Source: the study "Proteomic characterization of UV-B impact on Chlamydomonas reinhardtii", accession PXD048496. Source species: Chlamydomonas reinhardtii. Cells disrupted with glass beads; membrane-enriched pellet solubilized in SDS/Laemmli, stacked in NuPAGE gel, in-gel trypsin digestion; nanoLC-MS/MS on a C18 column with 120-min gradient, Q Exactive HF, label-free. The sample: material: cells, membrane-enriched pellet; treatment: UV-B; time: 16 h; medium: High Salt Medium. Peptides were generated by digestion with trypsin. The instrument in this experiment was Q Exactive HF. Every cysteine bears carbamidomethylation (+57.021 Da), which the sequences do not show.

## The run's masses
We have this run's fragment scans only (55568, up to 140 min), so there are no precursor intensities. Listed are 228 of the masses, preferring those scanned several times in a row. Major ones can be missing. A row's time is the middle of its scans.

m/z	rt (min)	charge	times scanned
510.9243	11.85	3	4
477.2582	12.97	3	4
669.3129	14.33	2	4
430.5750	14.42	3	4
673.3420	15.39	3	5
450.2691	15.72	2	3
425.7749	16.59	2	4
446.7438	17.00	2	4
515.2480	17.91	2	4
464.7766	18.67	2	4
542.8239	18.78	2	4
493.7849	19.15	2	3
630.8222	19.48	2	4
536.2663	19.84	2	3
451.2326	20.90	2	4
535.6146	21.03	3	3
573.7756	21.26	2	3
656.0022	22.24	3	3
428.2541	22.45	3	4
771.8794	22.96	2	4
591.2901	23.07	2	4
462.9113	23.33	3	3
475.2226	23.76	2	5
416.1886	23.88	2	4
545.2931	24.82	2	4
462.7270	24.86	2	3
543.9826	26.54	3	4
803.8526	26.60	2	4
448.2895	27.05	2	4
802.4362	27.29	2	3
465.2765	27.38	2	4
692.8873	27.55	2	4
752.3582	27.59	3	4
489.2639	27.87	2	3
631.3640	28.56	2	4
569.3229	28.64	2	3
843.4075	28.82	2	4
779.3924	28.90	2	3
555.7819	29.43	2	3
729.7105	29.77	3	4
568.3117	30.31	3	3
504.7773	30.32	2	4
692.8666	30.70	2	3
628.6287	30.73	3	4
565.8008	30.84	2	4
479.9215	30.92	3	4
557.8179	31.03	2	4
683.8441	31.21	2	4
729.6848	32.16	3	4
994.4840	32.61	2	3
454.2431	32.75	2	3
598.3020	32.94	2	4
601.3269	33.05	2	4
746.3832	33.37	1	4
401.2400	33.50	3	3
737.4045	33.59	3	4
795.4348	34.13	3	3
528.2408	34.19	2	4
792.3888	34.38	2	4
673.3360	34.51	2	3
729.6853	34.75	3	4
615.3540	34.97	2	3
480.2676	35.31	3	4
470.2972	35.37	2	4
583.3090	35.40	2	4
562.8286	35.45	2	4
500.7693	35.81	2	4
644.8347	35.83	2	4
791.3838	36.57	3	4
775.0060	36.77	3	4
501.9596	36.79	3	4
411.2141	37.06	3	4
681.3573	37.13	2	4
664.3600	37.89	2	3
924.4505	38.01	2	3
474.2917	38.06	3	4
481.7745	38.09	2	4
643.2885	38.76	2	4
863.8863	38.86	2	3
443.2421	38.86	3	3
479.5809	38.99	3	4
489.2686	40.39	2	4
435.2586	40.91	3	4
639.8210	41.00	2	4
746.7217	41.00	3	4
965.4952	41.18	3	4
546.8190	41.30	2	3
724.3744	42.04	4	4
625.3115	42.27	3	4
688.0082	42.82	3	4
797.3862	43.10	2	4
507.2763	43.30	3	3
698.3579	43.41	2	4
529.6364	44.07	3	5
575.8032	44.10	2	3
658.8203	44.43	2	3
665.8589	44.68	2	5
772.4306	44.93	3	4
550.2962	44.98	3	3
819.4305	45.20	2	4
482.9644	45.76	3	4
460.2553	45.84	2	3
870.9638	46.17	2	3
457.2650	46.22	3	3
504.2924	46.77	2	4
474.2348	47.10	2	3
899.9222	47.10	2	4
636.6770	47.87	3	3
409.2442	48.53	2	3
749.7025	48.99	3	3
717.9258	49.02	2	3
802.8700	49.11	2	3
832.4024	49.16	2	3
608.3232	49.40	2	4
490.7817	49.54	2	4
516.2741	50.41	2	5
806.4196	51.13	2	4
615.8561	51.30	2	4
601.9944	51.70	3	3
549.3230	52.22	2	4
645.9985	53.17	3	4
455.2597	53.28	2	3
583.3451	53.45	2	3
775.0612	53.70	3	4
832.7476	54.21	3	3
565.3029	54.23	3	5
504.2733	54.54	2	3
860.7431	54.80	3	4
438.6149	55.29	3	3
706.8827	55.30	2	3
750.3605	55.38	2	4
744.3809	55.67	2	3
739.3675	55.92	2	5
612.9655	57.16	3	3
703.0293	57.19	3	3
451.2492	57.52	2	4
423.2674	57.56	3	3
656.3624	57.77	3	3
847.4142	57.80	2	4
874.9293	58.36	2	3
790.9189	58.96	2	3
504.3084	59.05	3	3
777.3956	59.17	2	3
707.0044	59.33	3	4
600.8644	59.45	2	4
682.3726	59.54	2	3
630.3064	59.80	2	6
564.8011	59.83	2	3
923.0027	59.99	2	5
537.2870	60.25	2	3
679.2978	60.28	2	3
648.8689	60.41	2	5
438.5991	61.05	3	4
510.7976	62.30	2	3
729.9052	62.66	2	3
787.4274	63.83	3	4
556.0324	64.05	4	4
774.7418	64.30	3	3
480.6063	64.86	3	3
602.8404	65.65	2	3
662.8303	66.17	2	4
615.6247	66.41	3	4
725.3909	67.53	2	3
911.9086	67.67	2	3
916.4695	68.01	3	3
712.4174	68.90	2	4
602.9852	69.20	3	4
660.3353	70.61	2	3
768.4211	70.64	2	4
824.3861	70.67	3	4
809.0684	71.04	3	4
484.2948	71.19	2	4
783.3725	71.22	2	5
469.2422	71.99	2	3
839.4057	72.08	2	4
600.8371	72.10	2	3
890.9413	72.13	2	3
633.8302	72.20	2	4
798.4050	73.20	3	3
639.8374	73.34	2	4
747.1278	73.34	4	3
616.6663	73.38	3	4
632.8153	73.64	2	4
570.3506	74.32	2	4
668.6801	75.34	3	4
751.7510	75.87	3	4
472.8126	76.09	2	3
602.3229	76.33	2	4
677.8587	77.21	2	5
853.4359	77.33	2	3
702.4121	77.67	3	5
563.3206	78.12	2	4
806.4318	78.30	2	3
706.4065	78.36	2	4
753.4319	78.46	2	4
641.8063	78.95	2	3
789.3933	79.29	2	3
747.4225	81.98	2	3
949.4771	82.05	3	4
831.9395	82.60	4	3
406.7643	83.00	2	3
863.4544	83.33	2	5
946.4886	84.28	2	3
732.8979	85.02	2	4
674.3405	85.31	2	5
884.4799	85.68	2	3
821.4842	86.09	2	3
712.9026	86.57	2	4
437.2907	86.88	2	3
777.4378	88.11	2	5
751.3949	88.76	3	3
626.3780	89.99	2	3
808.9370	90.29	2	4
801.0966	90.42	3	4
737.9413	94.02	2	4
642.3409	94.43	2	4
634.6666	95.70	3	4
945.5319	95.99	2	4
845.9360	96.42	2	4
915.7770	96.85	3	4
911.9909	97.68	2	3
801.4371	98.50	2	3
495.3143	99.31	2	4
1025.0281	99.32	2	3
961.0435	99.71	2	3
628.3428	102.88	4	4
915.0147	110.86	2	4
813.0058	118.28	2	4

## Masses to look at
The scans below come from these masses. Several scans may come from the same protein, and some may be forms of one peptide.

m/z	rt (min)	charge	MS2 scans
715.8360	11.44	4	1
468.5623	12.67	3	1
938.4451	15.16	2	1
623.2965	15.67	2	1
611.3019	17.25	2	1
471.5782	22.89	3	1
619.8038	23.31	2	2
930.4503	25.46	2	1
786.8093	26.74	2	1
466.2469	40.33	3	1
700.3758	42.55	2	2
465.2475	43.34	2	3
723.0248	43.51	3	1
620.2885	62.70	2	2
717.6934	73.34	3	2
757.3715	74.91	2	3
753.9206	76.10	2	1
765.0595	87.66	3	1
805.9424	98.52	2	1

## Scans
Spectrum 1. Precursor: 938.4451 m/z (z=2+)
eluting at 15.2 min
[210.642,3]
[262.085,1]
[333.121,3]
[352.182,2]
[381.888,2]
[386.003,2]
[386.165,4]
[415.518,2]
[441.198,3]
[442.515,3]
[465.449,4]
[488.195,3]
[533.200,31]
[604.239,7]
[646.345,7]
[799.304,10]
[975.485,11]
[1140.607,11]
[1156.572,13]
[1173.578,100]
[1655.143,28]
Call: (+27.99)-SGVNM(+15.99)AVPTGGSQSNIQGK (weak)
Peak labels:
1173.578  y12
533.200  b5
1156.572  y12-NH3
975.485  y10
604.239  b6
646.345  y6
386.165  b4
333.121  int(NM(+15.99)A)
262.085  int(NM(+15.99))

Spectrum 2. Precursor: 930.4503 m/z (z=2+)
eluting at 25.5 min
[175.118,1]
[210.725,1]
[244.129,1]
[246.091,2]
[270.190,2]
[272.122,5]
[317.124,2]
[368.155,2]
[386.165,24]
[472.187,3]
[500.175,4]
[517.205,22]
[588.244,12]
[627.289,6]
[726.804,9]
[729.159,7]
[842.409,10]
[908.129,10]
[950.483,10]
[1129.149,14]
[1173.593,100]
Call: (+27.99)-SGVNMAVPTGGSQSNIQGK (very weak)
Peak labels:
1173.593  y12
386.165  b4
517.205  b5
588.244  b6
272.122  b3
500.175  b5-NH3
368.155  b4-H2O
246.091  int(NM)
317.124  int(NMA)
244.129  a3

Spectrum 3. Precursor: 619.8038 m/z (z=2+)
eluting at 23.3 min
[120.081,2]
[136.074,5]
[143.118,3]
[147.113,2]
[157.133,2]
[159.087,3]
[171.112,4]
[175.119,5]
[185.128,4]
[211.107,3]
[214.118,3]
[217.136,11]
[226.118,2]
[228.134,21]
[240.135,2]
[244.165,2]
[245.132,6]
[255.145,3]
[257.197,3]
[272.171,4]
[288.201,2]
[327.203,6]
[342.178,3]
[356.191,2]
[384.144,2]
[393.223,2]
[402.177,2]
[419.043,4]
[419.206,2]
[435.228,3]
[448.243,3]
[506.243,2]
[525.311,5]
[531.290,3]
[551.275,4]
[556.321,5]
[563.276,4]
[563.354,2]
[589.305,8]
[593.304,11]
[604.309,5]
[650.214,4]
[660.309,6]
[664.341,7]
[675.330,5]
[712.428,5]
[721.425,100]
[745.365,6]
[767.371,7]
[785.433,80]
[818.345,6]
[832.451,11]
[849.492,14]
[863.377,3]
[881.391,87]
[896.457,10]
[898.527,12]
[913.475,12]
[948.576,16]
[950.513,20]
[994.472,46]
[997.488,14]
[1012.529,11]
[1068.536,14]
Call: MIICGASAYPR (very strong)
Peak labels:
881.391  y8
994.472  y9
593.304  y5
217.136  a2
664.341  y6
245.132  b2
175.119  y1
136.074  imm(Y)
272.171  y2
255.145  y2-NH3
863.377  y8-H2O
402.177  int(ICGA)

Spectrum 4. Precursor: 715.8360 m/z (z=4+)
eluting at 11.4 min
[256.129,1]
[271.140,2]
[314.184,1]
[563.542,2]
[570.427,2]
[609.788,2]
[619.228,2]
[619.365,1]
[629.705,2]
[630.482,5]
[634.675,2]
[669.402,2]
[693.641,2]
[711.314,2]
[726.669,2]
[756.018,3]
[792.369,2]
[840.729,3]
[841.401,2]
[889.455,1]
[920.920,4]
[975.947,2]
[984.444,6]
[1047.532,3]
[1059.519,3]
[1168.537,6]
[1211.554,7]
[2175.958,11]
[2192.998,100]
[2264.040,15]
Call: AAAGAPSAAPQQQQHEEEGGDDDRAVVR (strong)
Peak labels:
2192.998  y19
2264.040  y20
2175.958  y19-NH3
1211.554  y22^2+
984.444  y17^2+
920.920  b19-H2O^2+
1059.519  y10
271.140  b4
256.129  int(APS)

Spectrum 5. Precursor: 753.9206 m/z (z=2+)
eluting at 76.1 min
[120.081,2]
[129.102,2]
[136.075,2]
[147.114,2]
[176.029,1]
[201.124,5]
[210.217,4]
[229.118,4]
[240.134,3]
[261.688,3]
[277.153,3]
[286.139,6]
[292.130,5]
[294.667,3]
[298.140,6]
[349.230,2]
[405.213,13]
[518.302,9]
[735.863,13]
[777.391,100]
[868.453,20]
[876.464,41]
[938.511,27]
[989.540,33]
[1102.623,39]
Call: LYQLLVPEAFASR (strong)
Peak labels:
777.391  y7
876.464  y8
1102.623  y10
989.540  y9
405.213  b3
518.302  b4
298.140  int(PEA)
292.130  int(YQ)
277.153  b2
136.075  imm(Y)
120.081  imm(F)

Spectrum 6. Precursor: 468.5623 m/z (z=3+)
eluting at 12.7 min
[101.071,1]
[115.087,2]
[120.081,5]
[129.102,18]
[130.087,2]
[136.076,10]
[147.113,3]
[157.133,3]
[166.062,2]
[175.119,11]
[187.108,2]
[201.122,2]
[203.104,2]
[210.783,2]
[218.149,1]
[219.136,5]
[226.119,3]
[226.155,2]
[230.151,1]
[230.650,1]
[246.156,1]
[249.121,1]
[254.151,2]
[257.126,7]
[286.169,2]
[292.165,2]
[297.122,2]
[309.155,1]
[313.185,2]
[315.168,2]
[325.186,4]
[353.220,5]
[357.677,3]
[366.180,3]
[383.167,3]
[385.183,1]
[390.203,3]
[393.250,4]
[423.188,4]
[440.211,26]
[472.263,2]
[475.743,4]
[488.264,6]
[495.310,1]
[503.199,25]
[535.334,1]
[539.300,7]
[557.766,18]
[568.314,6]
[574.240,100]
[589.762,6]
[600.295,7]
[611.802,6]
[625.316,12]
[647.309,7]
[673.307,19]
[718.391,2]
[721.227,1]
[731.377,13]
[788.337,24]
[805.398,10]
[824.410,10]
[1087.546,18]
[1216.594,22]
Call: YKPVQDVAD(-18.01)ACR (strong)
Peak labels:
574.240  y5
440.211  int(PVQD)
503.199  y4
788.337  y7
673.307  y6
731.377  b6
175.119  y1
136.076  imm(Y)
611.802  y11-H2O^2+
325.186  int(PVQ)
357.677  b6-NH3^2+
226.155  int(KP)
292.165  b2
101.071  imm(Q)

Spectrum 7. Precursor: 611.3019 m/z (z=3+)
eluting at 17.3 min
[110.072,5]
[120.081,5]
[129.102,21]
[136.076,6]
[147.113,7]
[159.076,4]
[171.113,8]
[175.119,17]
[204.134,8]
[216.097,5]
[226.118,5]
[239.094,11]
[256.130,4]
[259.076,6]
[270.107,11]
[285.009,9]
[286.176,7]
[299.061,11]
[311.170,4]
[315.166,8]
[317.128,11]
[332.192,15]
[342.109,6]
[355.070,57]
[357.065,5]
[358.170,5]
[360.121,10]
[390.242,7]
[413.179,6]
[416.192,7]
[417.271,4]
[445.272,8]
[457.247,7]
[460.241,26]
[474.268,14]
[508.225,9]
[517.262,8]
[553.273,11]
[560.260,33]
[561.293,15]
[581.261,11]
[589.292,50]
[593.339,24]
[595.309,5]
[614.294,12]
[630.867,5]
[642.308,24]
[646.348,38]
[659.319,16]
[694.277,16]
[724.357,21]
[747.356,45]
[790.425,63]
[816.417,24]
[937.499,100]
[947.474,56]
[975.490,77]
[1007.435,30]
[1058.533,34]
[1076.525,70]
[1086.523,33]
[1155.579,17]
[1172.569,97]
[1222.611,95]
Call: SGVNMAVPTGGSQSNIQGK (very strong)
Peak labels:
975.490  y10
1076.525  y11
646.348  y6
1058.533  y11-H2O
560.260  b6
129.102  y1-H2O
1155.579  y12-H2O
659.319  b7
332.192  y3
317.128  int(NMA)
445.272  y4
204.134  y2
315.166  y3-NH3
147.113  y1
416.192  int(VNMA)
216.097  int(TGG)
358.170  b4
226.118  b3-H2O
256.130  int(PTG)

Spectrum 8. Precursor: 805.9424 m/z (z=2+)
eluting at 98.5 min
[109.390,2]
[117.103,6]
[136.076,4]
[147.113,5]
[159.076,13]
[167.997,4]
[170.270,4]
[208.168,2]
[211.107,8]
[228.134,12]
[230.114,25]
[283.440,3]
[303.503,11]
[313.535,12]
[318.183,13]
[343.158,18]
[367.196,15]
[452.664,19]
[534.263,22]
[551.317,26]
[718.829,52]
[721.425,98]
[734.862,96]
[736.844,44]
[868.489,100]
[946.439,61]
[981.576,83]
Call: TGAATDIIFGLALGYK (very strong)
Peak labels:
868.489  y8
721.425  y7
981.576  y9
551.317  y5
230.114  b3
367.196  y3
318.183  int(IFG)
159.076  b2
147.113  y1
136.076  imm(Y)

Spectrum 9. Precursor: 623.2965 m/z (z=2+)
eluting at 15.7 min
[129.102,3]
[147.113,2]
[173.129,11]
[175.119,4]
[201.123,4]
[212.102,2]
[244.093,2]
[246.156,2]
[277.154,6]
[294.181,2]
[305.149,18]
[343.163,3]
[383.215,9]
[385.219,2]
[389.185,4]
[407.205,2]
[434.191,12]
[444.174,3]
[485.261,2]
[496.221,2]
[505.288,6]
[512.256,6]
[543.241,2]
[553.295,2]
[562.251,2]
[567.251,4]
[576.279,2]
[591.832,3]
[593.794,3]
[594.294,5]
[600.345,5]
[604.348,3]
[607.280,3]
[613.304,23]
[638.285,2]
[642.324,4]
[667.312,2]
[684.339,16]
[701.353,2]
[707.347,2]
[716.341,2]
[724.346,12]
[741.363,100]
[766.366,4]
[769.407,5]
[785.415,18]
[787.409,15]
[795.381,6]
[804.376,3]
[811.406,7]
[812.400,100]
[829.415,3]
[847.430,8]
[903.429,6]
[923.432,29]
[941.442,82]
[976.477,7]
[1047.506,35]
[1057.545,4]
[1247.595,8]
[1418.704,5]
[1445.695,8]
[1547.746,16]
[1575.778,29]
Call: (+27.99)-YIEAGATEHAR (strong)
Peak labels:
812.400  y8
741.363  y7
941.442  y9
923.432  y9-H2O
613.304  y5
305.149  b2
684.339  y6
434.191  b3
383.215  y3
512.256  y4
795.381  y8-NH3
277.154  a2
175.119  y1
562.251  b5
667.312  y6-NH3
246.156  y2

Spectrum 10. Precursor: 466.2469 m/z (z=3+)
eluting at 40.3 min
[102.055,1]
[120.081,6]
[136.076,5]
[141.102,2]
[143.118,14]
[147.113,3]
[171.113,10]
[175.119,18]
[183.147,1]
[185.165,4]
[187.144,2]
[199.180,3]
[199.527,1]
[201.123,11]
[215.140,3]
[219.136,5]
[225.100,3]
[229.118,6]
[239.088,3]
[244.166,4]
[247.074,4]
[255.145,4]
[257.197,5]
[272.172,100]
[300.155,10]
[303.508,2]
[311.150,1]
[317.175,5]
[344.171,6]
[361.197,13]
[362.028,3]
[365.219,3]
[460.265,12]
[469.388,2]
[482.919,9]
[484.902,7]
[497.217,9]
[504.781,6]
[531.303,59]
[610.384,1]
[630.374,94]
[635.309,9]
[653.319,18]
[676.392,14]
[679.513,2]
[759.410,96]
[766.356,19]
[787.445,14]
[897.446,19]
Call: IDMIHSSILDPR (strong)
Peak labels:
272.172  y2
897.446  b8
766.356  b7-H2O
175.119  y1
201.123  a2
497.217  int(DMIH)
229.118  b2
255.145  y2-NH3

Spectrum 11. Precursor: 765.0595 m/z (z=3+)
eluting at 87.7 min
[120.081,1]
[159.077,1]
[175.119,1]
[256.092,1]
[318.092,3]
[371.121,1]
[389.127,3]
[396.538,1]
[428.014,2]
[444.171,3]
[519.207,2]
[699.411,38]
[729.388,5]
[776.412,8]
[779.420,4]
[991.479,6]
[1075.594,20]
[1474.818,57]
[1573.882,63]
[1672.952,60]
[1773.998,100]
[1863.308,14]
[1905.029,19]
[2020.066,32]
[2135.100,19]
Call: ASDDMTVVPLFFRDPVQISR (strong)
Peak labels:
1773.998  y15
1573.882  y13
1672.952  y14
1474.818  y12
699.411  y6
2020.066  y17
2135.100  y18
1905.029  y16
776.412  int(PLFFRD)
729.388  y12-NH3^2+
389.127  b4
318.092  int(SDD)
256.092  b3-H2O
371.121  b4-H2O
159.077  b2
175.119  y1
120.081  imm(F)

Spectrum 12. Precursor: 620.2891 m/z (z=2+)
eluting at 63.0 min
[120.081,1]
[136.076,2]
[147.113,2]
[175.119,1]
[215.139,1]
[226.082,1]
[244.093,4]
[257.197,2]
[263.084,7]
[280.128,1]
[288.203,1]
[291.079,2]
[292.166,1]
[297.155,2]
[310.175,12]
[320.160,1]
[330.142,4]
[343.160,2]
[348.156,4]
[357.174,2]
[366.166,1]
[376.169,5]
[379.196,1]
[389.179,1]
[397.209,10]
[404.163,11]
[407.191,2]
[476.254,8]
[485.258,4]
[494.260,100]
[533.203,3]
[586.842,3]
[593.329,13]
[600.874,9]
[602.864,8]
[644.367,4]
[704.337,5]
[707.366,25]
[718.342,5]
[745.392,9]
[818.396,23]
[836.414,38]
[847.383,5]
Call: AM(+15.99)GQEM(+15.99)INSVK (strong)
Peak labels:
836.414  y7
707.366  y6
818.396  y7-H2O
404.163  b4
533.203  b5
147.113  y1

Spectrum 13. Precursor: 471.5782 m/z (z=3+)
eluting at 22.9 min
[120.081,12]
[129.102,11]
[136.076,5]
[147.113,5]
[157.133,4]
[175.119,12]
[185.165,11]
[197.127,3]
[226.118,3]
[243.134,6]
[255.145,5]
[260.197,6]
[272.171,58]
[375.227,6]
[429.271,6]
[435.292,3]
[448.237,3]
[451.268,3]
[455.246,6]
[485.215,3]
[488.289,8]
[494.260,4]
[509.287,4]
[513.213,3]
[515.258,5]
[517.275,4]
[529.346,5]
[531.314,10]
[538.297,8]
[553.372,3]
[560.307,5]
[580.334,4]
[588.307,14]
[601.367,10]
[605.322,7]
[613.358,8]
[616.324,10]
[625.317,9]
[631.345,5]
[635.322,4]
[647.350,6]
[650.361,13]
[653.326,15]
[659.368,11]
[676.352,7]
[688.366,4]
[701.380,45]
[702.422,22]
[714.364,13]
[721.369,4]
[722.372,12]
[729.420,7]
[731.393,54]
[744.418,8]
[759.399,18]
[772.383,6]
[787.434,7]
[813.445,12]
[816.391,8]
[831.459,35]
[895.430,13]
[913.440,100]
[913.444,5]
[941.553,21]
Against scan 10, the neutral mass is about 15.99 Da heavier. The peaks in common include scan 10's y1 and y2. Shifted by that mass: scan 10's b8 to 913.444.
Call: IDM(+15.99)IHSSILDPR (strong)
Peak labels:
272.171  y2
895.430  b8-H2O
175.119  y1
787.434  y7
913.444  b8
255.145  y2-NH3

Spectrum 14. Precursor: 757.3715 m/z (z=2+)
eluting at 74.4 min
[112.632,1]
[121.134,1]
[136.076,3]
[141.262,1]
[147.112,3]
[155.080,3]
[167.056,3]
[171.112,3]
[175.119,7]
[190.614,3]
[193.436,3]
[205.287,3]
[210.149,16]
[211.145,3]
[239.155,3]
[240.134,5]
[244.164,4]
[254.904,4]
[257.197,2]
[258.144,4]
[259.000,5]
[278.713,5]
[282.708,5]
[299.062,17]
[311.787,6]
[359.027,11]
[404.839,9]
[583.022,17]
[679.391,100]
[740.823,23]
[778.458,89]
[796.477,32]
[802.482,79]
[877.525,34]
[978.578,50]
Call: ASDDM(+15.99)TVVPLFFR (strong)
Peak labels:
679.391  y5
778.458  y6
978.578  y8
877.525  y7
175.119  y1
211.145  int(PL)

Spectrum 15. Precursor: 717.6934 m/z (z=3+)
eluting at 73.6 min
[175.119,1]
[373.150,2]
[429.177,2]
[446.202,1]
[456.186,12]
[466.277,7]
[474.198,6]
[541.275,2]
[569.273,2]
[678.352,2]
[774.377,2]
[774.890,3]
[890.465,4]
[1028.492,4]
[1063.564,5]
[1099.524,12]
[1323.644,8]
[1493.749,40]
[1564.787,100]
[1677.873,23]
Call: (-17.03)-QFNTIAGLMEGTARPDYKR (very strong)
Peak labels:
1564.787  y14
1493.749  y13
1677.873  y15
456.186  b4-H2O
1323.644  y11
466.277  y3
474.198  b4
1063.564  y9
569.273  b5-H2O
678.352  y5
373.150  b3
446.202  a4
175.119  y1

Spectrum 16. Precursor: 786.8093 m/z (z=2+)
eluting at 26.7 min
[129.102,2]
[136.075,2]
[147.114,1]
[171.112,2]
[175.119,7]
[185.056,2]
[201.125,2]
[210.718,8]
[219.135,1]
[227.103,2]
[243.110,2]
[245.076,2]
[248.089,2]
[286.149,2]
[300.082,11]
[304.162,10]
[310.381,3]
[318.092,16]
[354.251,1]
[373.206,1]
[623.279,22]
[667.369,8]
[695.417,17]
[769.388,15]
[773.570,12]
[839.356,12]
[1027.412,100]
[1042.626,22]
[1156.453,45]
Call: DSDVEGMTDGFDER (very strong)
Peak labels:
1027.412  y9
1156.453  y10
623.279  y5
318.092  b3
839.356  y7
300.082  b3-H2O
304.162  y2
175.119  y1
286.149  y2-H2O
185.056  b2-H2O
245.076  int(DE)

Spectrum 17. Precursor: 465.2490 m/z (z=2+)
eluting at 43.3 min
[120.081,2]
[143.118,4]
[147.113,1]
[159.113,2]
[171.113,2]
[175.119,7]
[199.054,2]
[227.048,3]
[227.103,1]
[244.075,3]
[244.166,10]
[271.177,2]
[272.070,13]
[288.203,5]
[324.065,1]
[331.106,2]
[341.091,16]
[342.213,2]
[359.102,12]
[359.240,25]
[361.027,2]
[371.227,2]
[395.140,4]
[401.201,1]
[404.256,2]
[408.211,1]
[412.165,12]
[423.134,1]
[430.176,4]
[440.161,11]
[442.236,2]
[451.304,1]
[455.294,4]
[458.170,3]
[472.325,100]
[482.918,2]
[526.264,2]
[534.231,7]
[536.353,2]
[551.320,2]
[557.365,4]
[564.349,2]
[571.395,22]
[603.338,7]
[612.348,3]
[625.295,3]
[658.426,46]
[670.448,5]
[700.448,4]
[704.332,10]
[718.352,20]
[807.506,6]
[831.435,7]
Call: CQ(-17.03)SVLAIR (strong)
Peak labels:
472.325  y4
658.426  y6
359.240  y3
571.395  y5
341.091  b3-H2O
272.070  b2
359.102  b3
440.161  b4-H2O
175.119  y1
288.203  y2
455.294  y4-NH3
430.176  a4
458.170  b4
244.075  a2
342.213  y3-NH3
271.177  y2-NH3
331.106  a3
371.227  int(SVLA)

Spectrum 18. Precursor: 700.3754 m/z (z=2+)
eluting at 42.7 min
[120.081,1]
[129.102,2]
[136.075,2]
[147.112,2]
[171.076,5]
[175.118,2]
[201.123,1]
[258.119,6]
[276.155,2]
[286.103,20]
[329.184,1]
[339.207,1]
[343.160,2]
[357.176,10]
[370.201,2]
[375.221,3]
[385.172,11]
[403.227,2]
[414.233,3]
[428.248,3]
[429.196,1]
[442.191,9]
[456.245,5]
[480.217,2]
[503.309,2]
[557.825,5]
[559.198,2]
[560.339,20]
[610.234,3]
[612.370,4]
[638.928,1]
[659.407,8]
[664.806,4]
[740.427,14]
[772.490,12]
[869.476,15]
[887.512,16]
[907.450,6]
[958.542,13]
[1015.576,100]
Call: (+27.99)-AADVGADLVGKVEK (strong)
Peak labels:
1015.576  y10
286.103  b3
560.339  y5
887.512  y8
772.490  y7
385.172  b4
357.176  a4
442.191  b5
659.407  y6
171.076  b2
557.825  y11^2+
375.221  y3
414.233  int(GKVE)
129.102  y1-H2O
343.160  int(ADVG)
147.112  y1
276.155  y2

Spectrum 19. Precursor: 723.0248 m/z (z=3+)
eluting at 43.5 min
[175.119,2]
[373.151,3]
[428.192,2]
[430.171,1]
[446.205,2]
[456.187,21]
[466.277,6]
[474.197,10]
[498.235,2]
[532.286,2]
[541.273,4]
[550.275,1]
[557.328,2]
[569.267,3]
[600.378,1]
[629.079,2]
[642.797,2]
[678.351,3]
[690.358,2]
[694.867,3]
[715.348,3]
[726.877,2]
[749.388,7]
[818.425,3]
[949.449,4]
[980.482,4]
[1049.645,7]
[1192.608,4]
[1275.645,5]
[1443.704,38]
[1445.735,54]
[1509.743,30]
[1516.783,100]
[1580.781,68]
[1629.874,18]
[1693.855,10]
Relative to scan 15, this peptide measures about 15.99 Da heavier. The peaks in common include scan 15's b3, b4, y1, y3 and y5. Moved by the same mass: that scan's y13 to 1509.743, y14 to 1580.781, y15 to 1693.855.
Call: (-17.03)-QFNTIAGLM(+15.99)EGTARPDYKR (very strong)
Peak labels:
1516.783  y14-CH4SO
1580.781  y14
1509.743  y13
456.187  b4-H2O
1629.874  y15-CH4SO
1693.855  y15
474.197  b4
466.277  y3
1275.645  y11-CH4SO
1192.608  y10
694.867  y12-CH4SO^2+
569.267  b5-H2O
373.151  b3
678.351  y5
715.348  b7
175.119  y1
726.877  y12^2+
446.205  a4
532.286  y9^2+

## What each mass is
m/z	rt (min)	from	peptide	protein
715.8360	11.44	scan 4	AAAGAPSAAPQQQQHEEEGGDDDRAVVR	RNB domain-containing protein (A0A2K3DYW2)
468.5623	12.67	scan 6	YKPVQDVAD(-18.01)ACR	H(+)-exporting diphosphatase (A8J0B0)
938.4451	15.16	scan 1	(+27.99)-SGVNM(+15.99)AVPTGGSQSNIQGK (only a guess)	Uncharacterized protein (A0A2K3E0A7), if the peptide is right
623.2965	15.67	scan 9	(+27.99)-YIEAGATEHAR	H(+)-exporting diphosphatase (A8J0B0)
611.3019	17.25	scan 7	SGVNMAVPTGGSQSNIQGK	Uncharacterized protein (A0A2K3E0A7)
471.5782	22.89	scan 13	IDM(+15.99)IHSSILDPR	H(+)-exporting diphosphatase (A8J0B0)
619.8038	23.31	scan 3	MIICGASAYPR	Serine hydroxymethyltransferase (A0A2K3DQH9)
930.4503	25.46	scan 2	(+27.99)-SGVNMAVPTGGSQSNIQGK (only a guess)	Uncharacterized protein (A0A2K3E0A7), if the peptide is right
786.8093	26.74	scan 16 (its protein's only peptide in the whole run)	DSDVEGMTDGFDER	Nucleotide-diphospho-sugar transferase domain-containing protein (A8J2E5) (rests on one peptide)
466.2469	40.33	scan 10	IDMIHSSILDPR	H(+)-exporting diphosphatase (A8J0B0)
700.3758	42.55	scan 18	(+27.99)-AADVGADLVGKVEK	H(+)-exporting diphosphatase (A8J0B0)
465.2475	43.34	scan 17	CQ(-17.03)SVLAIR	Uncharacterized protein (A0A2K3E0A7)
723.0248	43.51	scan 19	(-17.03)-QFNTIAGLM(+15.99)EGTARPDYKR	H(+)-exporting diphosphatase (A8J0B0)
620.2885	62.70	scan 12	AM(+15.99)GQEM(+15.99)INSVK	Eukaryotic translation initiation factor 5A (A8I297)
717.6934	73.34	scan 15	(-17.03)-QFNTIAGLMEGTARPDYKR	H(+)-exporting diphosphatase (A8J0B0)
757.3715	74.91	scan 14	ASDDM(+15.99)TVVPLFFR	Uncharacterized protein (A0A2K3E0A7)
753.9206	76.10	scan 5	LYQLLVPEAFASR	CCAAT-binding factor domain-containing protein (A0A2K3E8I4)
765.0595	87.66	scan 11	ASDDMTVVPLFFRDPVQISR	Uncharacterized protein (A0A2K3E0A7)
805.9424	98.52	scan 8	TGAATDIIFGLALGYK	H(+)-exporting diphosphatase (A8J0B0)

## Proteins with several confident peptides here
- Scans 6, 8, 9, 10, 13, 15, 18 and 19: 6 peptides of H(+)-exporting diphosphatase (CHLRE_09g394436v5, A8J0B0). These scans cover residues 233-246, 419-446, 554-565, 602-620 and 687-697 of its 763 residues.
- Scans 7, 11, 14 and 17: 4 peptides of Uncharacterized protein (CHLRE_02g077850v5, A0A2K3E0A7). These scans cover residues 634-653, 699-706 and 712-730 of its 783 residues. Scans 1 and 2 may belong here too.